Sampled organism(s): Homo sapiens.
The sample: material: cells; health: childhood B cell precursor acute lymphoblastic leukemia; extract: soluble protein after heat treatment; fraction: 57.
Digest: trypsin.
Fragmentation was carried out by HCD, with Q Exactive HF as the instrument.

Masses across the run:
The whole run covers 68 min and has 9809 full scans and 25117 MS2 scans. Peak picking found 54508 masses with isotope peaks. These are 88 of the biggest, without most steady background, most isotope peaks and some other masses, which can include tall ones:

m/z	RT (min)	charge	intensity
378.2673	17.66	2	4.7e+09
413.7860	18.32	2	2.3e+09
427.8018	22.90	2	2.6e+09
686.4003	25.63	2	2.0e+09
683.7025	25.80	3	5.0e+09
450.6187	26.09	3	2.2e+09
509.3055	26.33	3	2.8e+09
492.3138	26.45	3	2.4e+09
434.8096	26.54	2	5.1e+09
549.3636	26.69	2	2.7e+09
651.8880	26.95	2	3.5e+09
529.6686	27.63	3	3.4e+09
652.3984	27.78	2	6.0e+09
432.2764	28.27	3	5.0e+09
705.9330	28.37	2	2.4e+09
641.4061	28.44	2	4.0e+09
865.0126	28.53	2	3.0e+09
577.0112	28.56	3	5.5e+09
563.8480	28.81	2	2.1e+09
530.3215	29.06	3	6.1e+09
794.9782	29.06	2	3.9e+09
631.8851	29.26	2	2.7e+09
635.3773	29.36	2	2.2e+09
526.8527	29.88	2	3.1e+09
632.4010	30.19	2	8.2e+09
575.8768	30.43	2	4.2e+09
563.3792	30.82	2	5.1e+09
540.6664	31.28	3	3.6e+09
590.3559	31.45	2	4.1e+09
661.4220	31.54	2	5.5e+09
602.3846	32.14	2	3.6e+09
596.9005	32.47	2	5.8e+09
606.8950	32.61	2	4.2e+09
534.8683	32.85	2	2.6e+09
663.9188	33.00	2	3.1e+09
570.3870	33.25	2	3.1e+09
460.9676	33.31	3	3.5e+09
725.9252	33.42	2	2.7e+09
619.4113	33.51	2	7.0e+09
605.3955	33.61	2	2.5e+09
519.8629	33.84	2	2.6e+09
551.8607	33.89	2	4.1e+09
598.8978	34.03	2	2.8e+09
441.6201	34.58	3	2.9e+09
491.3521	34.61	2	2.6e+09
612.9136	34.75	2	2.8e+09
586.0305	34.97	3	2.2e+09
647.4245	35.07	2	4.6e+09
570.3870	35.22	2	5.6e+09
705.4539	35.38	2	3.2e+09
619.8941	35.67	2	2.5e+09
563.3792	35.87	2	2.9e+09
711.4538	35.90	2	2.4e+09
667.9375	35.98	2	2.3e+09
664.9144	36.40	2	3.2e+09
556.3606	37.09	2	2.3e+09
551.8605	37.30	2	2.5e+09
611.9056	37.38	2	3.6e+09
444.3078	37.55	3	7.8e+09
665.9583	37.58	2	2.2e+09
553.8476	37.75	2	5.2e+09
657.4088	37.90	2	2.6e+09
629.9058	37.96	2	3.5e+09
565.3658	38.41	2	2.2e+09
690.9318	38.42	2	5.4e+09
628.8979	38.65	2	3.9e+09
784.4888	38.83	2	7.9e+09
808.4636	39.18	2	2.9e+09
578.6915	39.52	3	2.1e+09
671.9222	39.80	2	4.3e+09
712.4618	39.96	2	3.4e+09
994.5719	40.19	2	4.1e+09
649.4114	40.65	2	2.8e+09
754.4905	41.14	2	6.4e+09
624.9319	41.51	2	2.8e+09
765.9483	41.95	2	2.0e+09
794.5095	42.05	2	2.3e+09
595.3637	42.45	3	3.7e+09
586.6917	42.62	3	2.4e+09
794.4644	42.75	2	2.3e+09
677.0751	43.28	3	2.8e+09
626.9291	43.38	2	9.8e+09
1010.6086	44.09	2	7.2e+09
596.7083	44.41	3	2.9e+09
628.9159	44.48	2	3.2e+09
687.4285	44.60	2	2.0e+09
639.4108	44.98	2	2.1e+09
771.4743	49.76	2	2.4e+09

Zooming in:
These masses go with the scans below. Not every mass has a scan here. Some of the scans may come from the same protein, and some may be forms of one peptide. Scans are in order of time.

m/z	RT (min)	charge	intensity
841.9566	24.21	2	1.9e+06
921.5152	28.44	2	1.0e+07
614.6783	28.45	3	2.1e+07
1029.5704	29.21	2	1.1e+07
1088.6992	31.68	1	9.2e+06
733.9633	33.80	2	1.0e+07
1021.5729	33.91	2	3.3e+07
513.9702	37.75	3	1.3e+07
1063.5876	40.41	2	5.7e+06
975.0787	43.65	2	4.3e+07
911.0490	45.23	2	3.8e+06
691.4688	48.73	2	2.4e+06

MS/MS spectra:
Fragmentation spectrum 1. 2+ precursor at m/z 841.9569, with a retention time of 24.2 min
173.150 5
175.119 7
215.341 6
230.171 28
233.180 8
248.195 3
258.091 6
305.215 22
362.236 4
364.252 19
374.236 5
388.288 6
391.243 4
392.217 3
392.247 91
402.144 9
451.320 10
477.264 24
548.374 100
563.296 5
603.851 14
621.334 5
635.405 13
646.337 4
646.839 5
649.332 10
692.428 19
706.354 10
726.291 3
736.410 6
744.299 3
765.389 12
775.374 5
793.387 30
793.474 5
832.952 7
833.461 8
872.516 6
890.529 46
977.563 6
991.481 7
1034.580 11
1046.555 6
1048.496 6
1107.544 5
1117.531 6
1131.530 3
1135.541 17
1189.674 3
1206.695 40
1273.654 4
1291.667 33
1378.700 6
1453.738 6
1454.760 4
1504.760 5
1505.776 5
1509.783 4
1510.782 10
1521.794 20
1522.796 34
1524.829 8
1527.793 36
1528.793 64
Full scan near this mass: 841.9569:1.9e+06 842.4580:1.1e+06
Putative IDs:
  [TMTpro]-SPC[Carbamidomethyl]GSPTGSPK[TMTpro] (confidence 99%)
Source protein: E3 ubiquitin-protein ligase CBL-B (CBLB, Q13191)
Ions assigned:
258.091 internal PC[Carbamidomethyl]
305.215 intact tag
364.252 a1+
392.247 b1+
402.144 internal PC[Carbamidomethyl]GS
451.320 y1+
548.374 y2+
621.334 a3+
635.405 y3+
646.337 y10++
646.839 y10++ iso1
649.332 b3+
692.428 y4+
706.354 b4+
765.389 a5+
775.374 b5-H2O+
793.387 b5+
793.474 y5+
832.952 p-H2O++
833.461 p-H2O++ iso1
872.516 y6-H2O+
890.529 y6+
977.563 y7+
991.481 b7+
1034.580 y8+
1048.496 b8+
1107.544 a9+
1117.531 b9-H2O+
1135.541 b9+
1273.654 y10-H2O+
1291.667 y10+

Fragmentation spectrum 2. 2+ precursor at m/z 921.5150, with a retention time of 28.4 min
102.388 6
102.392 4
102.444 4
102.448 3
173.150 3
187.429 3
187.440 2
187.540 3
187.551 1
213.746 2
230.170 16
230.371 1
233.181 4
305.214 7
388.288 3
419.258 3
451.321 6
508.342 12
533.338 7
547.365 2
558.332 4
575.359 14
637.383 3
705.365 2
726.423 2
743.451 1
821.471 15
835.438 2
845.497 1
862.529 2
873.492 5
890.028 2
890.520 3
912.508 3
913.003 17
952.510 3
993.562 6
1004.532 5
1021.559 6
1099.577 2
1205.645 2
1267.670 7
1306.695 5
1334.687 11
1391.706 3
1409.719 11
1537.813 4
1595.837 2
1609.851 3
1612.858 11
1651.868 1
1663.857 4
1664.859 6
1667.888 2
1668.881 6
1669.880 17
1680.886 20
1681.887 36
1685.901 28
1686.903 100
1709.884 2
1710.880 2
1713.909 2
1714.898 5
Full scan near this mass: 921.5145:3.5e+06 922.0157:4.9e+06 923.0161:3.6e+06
Putative IDs:
  [TMTpro]-NRPAFMPSEGK[TMTpro] (confidence 99%)
Source protein: Alpha-actinin-4 (ACTN4, O43707) (or a close relative)
Ions assigned:
305.214 intact tag
419.258 b1+
451.321 y1+
508.342 y2+
547.365 a2+
558.332 b2-NH3+
575.359 b2+
637.383 y3+
726.423 b4-NH3+
743.451 b4+
821.471 y5+
862.529 a5+
873.492 b5-NH3+
890.520 b5+
912.508 p-H2O++
913.003 p-NH3++
952.510 y6+
993.562 a6+
1004.532 b6-NH3+
1021.559 b6+
1099.577 y7+
1205.645 b8+
1267.670 y9+
1306.695 a9+
1334.687 b9+
1391.706 b10+

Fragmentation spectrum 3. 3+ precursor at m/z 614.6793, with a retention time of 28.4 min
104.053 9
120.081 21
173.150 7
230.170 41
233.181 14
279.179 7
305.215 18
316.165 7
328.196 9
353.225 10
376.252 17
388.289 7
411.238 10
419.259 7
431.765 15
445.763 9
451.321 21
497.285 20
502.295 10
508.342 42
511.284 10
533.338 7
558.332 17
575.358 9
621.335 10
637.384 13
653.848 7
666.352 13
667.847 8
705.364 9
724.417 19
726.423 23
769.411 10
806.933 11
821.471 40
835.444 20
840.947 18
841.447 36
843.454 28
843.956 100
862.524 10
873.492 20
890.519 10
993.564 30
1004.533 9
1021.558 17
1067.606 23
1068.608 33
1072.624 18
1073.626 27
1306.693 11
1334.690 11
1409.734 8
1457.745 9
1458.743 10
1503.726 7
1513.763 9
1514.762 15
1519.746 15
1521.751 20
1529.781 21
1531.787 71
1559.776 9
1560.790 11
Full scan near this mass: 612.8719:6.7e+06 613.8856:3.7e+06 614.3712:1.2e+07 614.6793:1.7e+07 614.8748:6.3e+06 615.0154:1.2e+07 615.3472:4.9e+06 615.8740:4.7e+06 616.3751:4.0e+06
Same neutral mass as scan 2, in a different charge state and at about the same time. Recurring here: scan 2's b2+, b5+, b6+, b9+, y1+, y2+, y3+ and y5+.
Putative IDs:
  [TMTpro]-NRPAFMPSEGK[TMTpro] (confidence 99%)
Source protein: Alpha-actinin-4 (ACTN4, O43707) (or a close relative)
Ions assigned:
104.053 imm M
120.081 imm F
279.179 b2-H2O++
305.215 intact tag
316.165 internal PAF
328.196 b3-NH3++
411.238 y5++
419.259 b1+
445.763 b5++
451.321 y1+
508.342 y2+
511.284 b6++
558.332 b2-NH3+
575.358 b2+
637.384 y3+
667.847 b9++
724.417 y4+
726.423 b4-NH3+
821.471 y5+
862.524 a5+
873.492 b5-NH3+
890.519 b5+
993.564 a6+
1004.533 b6-NH3+
1021.558 b6+
1306.693 a9+
1334.690 b9+

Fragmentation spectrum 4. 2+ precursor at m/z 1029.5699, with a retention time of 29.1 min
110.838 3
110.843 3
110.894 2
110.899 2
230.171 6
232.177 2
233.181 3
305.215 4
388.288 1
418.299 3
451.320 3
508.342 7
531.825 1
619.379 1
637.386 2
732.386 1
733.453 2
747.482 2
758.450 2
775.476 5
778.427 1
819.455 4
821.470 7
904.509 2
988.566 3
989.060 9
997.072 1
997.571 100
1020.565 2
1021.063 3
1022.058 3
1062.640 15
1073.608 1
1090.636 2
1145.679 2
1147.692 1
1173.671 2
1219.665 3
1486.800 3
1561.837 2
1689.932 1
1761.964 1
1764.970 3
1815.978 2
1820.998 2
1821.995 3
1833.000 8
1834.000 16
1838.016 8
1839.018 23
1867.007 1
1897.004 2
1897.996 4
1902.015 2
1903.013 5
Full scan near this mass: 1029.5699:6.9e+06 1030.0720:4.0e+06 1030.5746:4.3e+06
Relative to scan 3, this peptide measures about 216.11 Da heavier. Recurring here: scan 3's y1+, y2+, y3+ and y5+.
Putative IDs:
  [TMTpro]-LSNRPAFM[Oxidation]PSEGK[TMTpro] (confidence 65%)
  [TMTpro]-ISNRPAFM[Oxidation]PSEGK[TMTpro] (confidence 25%)
The sequence fits with Ile and with Leu.
Source protein: Alpha-actinin-4 (ACTN4, O43707) (or a close relative)
Ions assigned (best match):
305.215 intact tag
418.299 b1+
451.320 y1+
508.342 y2+
619.379 b3+
637.386 y3+
747.482 a4+
758.450 b4-NH3+
775.476 b4+
821.470 y5+
904.509 y6-CH4SO+
997.571 p-CH4SO++
1020.565 p-H2O++
1021.063 p-NH3++
1062.640 a7+
1073.608 b7-NH3+
1090.636 b7+
1173.671 b8-CH4SO+
1219.665 b8-H2O+
1486.800 b11-CH4SO+

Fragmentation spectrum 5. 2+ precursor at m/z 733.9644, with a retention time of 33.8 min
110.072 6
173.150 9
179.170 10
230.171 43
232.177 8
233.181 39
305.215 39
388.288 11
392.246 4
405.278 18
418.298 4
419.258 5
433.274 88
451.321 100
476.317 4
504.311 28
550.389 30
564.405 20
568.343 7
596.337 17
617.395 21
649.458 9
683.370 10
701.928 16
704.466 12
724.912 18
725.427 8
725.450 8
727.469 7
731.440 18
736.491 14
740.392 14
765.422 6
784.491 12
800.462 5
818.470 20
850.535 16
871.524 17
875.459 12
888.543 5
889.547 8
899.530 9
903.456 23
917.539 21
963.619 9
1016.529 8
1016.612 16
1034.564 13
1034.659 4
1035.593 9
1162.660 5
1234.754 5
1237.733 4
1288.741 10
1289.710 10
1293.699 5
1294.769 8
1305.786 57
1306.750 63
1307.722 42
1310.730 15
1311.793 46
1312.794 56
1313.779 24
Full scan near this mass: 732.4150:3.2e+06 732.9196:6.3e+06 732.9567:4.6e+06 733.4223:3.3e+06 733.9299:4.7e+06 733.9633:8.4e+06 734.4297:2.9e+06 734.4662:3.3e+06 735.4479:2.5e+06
Putative IDs:
  [TMTpro]-QALNSVVK[TMTpro] (confidence 99%)
Source protein: TBC1 domain family member 23 (TBC1D23, Q9NUY8)
Ions assigned:
305.215 intact tag
405.278 a1+
433.274 b1+
451.321 y1+
476.317 a2+
504.311 b2+
550.389 y2+
617.395 b3+
649.458 y3+
725.450 p-NH3++
731.440 b4+
736.491 y4+
800.462 b5-H2O+
818.470 b5+
850.535 y5+
889.547 a6+
899.530 b6-H2O+
917.539 b6+
963.619 y6+
1016.612 b7+
1034.659 y7+
Likely also present: [TMTpro]-QYSGYLK[TMTpro] (2+), giving y2+ 564.405, b2+ 596.337, b3+ 683.370, y3+ 727.469, b4+ 740.392, y4+ 784.491, y5+ 871.524, b5+ 903.456

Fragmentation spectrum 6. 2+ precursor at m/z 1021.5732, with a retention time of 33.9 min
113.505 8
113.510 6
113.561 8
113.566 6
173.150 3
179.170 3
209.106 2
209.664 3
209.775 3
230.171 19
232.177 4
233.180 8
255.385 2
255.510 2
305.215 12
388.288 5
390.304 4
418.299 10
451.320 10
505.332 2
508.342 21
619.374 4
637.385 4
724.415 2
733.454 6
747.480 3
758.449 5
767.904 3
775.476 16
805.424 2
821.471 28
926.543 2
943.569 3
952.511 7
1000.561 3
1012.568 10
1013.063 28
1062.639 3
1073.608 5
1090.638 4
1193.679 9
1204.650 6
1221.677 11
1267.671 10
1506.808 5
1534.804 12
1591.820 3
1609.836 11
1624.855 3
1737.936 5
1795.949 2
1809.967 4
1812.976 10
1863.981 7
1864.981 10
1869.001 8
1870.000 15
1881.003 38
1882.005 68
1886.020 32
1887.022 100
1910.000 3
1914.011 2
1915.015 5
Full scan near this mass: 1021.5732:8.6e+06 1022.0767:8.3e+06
Against scan 3, this peptide measures about 200.12 Da heavier. Recurring here: scan 3's y1+, y2+, y3+, y4+ and y5+. Moved by the same mass: scan 3's b1+ to 619.374 (b3+ here), b2+ to 775.476 (b4+ here), b5+ to 1090.638 (b7+ here), b6+ to 1221.677 (b8+ here), b9+ to 1534.804 (b11+ here).
Putative IDs:
  [TMTpro]-LSNRPAFMPSEGK[TMTpro] (confidence 70%)
  [TMTpro]-ISNRPAFMPSEGK[TMTpro] (confidence 25%)
The sequence fits with Ile and with Leu.
Source protein: Alpha-actinin-4 (ACTN4, O43707) (or a close relative)
Ions assigned (best match):
305.215 intact tag
390.304 a1+
418.299 b1+
451.320 y1+
505.332 b2+
508.342 y2+
619.374 b3+
637.385 y3+
724.415 y4+
747.480 a4+
758.449 b4-NH3+
767.904 b11++
775.476 b4+
821.471 y5+
926.543 b6-NH3+
943.569 b6+
952.511 y6+
1012.568 p-H2O++
1013.063 p-NH3++
1062.639 a7+
1073.608 b7-NH3+
1090.638 b7+
1193.679 a8+
1204.650 b8-NH3+
1221.677 b8+
1267.671 y9+
1506.808 a11+
1534.804 b11+
1591.820 b12+
1624.855 y12+

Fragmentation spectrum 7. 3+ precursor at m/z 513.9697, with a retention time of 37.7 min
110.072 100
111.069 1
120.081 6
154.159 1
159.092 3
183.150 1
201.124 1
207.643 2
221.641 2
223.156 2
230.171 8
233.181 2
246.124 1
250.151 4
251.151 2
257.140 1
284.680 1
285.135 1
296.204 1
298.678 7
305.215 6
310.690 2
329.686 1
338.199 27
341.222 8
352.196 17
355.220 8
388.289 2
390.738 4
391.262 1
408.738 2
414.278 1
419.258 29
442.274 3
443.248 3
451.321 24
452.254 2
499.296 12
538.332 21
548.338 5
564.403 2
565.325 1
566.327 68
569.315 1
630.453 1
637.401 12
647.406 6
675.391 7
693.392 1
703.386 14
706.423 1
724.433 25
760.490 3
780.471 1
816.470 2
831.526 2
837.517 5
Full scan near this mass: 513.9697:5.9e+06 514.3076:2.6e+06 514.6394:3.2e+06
Putative IDs:
  [TMTpro]-NFHISWK[TMTpro] (confidence 99%)
Source protein: Alpha-actinin-4 (ACTN4, O43707) (or a close relative)
Ions assigned:
110.072 imm H
120.081 imm F
159.092 imm W
201.124 internal IS
223.156 internal HI-CO
251.151 internal HI
257.140 internal FH-CO
285.135 internal FH
305.215 intact tag
310.690 y2-NH3++
352.196 b3++
391.262 a1+
408.738 b4++
419.258 b1+
443.248 b5-H2O++
451.321 y1+
452.254 b5++
538.332 a2+
566.327 b2+
637.401 y2+
675.391 a3+
703.386 b3+
706.423 y3-H2O+
724.433 y3+
816.470 b4+
837.517 y4+

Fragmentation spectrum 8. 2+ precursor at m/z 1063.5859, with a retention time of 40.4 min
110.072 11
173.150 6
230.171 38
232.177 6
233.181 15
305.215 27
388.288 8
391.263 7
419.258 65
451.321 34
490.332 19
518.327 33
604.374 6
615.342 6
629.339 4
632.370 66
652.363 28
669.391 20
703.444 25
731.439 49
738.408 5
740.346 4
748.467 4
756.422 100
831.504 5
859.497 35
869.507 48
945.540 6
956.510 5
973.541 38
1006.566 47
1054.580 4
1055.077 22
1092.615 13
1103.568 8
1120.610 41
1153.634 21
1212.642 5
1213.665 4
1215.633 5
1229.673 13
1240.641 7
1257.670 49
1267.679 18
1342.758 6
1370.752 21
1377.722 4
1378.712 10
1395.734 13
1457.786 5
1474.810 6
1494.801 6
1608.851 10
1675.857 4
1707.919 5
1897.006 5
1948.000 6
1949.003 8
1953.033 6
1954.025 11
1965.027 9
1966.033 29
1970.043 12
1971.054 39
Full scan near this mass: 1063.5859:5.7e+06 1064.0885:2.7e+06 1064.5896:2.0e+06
Putative IDs:
  [TMTpro]-NVNVQNFHISW[Dioxidation]K[TMTpro] (confidence 90%)
Source protein: Alpha-actinin-4 (ACTN4, O43707)
Ions assigned:
110.072 imm H
305.215 intact tag
391.263 a1+
419.258 b1+
451.321 y1+
490.332 a2+
518.327 b2+
604.374 a3+
615.342 b3-NH3+
629.339 b8++
632.370 b3+
652.363 y2-NH3+
669.391 y2+
703.444 a4+
731.439 b4+
738.408 y3-H2O+
756.422 y3+
831.504 a5+
859.497 b5+
869.507 y4+
945.540 a6+
956.510 b6-NH3+
973.541 b6+
1006.566 y5+
1054.580 p-H2O++
1055.077 p-NH3++
1092.615 a7+
1120.610 b7+
1153.634 y6+
1229.673 a8+
1240.641 b8-NH3+
1257.670 b8+
1267.679 y7+
1342.758 a9+
1370.752 b9+
1377.722 y8-H2O+
1378.712 y8-NH3+
1395.734 y8+
1457.786 b10+
1494.801 y9+
1608.851 y10+
1675.857 b11+
1707.919 y11+

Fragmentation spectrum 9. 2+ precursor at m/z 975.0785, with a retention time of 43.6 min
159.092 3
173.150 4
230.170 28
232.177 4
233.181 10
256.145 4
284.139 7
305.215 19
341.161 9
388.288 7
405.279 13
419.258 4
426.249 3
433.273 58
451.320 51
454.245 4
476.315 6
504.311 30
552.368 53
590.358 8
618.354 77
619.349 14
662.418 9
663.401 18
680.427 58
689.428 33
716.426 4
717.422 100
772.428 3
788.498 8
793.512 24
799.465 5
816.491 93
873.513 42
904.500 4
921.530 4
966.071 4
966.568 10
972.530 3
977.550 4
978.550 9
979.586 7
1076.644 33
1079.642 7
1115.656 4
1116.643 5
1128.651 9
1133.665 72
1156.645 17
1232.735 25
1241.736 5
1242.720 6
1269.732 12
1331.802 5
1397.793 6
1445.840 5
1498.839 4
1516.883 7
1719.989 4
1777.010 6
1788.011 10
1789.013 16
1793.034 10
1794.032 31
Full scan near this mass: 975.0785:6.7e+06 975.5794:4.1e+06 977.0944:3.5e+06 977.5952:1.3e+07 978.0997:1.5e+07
Putative IDs:
  [TMTpro]-QANVVGPWIQTK[TMTpro] (confidence 99%)
Source protein: Alpha-actinin-4 (ACTN4, O43707)
Ions assigned:
159.092 imm W
256.145 internal PW-CO
284.139 internal PW
305.215 intact tag
341.161 internal GPW
405.279 a1+
433.273 b1+
451.320 y1+
454.245 internal GPWI
476.315 a2+
504.311 b2+
552.368 y2+
590.358 a3+
618.354 b3+
662.418 y3-H2O+
663.401 y3-NH3+
680.427 y3+
689.428 a4+
717.422 b4+
788.498 a5+
793.512 y4+
799.465 b5-NH3+
816.491 b5+
873.513 b6+
966.071 p-H2O++
966.568 p-NH3++
979.586 y5+
1076.644 y6+
1115.656 y7-H2O+
1116.643 y7-NH3+
1128.651 a8+
1133.665 y7+
1156.645 b8+
1232.735 y8+
1241.736 a9+
1269.732 b9+
1331.802 y9+
1397.793 b10+
1445.840 y10+
1498.839 b11+
1516.883 y11+

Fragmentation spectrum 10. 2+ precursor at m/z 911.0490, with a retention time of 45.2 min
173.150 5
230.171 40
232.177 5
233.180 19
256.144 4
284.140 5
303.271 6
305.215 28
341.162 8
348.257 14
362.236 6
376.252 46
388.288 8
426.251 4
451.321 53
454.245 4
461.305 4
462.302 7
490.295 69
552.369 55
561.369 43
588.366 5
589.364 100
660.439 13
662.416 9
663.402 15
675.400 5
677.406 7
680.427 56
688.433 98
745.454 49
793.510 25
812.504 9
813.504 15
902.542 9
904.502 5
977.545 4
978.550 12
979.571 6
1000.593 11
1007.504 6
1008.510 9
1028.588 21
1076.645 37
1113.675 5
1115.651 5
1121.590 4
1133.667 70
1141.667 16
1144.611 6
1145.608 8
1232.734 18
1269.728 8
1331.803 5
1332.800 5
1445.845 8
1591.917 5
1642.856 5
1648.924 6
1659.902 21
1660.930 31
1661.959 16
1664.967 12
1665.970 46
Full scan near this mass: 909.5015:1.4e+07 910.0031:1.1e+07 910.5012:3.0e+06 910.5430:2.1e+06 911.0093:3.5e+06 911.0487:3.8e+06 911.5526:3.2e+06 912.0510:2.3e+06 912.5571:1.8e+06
Relative to scan 9, the neutral mass is about 128.06 Da lighter. Recurring here: that scan's y2+, y3+, y4+, y6+, y7+, y8+, y9+ and y10+. Moved by the same mass: that scan's b2+ to 376.252 (b1+ here), b3+ to 490.295 (b2+ here), b4+ to 589.364 (b3+ here), b5+ to 688.433 (b4+ here), b6+ to 745.454 (b5+ here).
Putative IDs:
  [TMTpro]-ANVVGPWIQTK[TMTpro] (confidence 99%)
Source protein: Alpha-actinin-4 (ACTN4, O43707)
Ions assigned:
256.144 internal PW-CO
284.140 internal PW
305.215 intact tag
341.162 internal GPW
348.257 a1+
376.252 b1+
451.321 y1+
454.245 internal GPWI
462.302 a2+
490.295 b2+
552.369 y2+
561.369 a3+
589.364 b3+
660.439 a4+
662.416 y3-H2O+
663.402 y3-NH3+
680.427 y3+
688.433 b4+
745.454 b5+
793.510 y4+
902.542 p-NH3++
1000.593 a7+
1028.588 b7+
1076.645 y6+
1113.675 a8+
1115.651 y7-H2O+
1133.667 y7+
1141.667 b8+
1232.734 y8+
1269.728 b9+
1331.803 y9+
1332.800 y9+ iso1
1445.845 y10+

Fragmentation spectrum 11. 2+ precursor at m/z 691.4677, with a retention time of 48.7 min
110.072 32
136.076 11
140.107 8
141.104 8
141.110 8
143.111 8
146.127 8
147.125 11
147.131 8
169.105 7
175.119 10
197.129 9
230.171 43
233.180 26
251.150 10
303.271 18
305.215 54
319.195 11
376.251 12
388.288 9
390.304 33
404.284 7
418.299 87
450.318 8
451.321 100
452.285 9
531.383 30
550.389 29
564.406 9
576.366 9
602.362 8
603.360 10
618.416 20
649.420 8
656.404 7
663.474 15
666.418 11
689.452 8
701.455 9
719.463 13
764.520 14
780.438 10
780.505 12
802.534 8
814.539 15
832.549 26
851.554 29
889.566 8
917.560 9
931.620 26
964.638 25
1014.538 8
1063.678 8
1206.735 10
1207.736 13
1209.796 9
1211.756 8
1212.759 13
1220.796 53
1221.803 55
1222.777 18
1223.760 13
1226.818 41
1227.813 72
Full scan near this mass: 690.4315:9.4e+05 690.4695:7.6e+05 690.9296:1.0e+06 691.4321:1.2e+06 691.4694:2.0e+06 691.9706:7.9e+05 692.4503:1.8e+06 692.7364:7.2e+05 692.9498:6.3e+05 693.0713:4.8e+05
Putative IDs:
  [TMTpro]-ILSTLVK[TMTpro] (confidence 80%)
  [TMTpro]-IISTIVK[TMTpro] (confidence 15%)
The sequence fits with Ile and with Leu.
Source protein: tRNA-dihydrouridine(20) synthase [NAD(P)+]-like (DUS2, Q9NX74) (or a close relative)
Ions assigned (best match):
305.215 intact tag
390.304 a1+
418.299 b1+
451.321 y1+
531.383 b2+
550.389 y2+
618.416 b3+
663.474 y3+
701.455 b4-H2O+
719.463 b4+
764.520 y4+
814.539 b5-H2O+
832.549 b5+
851.554 y5+
931.620 b6+
964.638 y6+

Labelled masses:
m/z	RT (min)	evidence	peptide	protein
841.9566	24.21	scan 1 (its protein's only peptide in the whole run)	[TMTpro]-SPC[Carbamidomethyl]GSPTGSPK[TMTpro]	CBLB (rests on one peptide)
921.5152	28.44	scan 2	[TMTpro]-NRPAFMPSEGK[TMTpro]	ACTN4 (or a close relative)
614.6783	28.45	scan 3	[TMTpro]-NRPAFMPSEGK[TMTpro]	ACTN4 (or a close relative)
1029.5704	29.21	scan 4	[TMTpro]-LSNRPAFM[Oxidation]PSEGK[TMTpro] (I or L uncertain)	ACTN4 (or a close relative)
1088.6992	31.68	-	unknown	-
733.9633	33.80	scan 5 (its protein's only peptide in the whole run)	[TMTpro]-QALNSVVK[TMTpro]	TBC1D23 (rests on one peptide)
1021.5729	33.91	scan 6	[TMTpro]-LSNRPAFMPSEGK[TMTpro] (I or L uncertain)	ACTN4 (or a close relative)
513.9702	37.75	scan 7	[TMTpro]-NFHISWK[TMTpro]	ACTN4 (or a close relative)
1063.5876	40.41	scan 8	[TMTpro]-NVNVQNFHISW[Dioxidation]K[TMTpro]	ACTN4
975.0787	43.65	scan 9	[TMTpro]-QANVVGPWIQTK[TMTpro]	ACTN4
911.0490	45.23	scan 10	[TMTpro]-ANVVGPWIQTK[TMTpro]	ACTN4
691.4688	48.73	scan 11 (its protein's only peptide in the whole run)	[TMTpro]-ILSTLVK[TMTpro] (I or L uncertain)	DUS2 (or a close relative) (rests on one peptide)

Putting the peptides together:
- Scans 2, 3, 4, 6, 7, 8, 9 and 10: 6 peptides of Alpha-actinin-4 (ACTN4, O43707). These scans cover residues 182-193, 366-378 and 657-668 of its 911 residues. 3 of the peptides could also come from a close relative.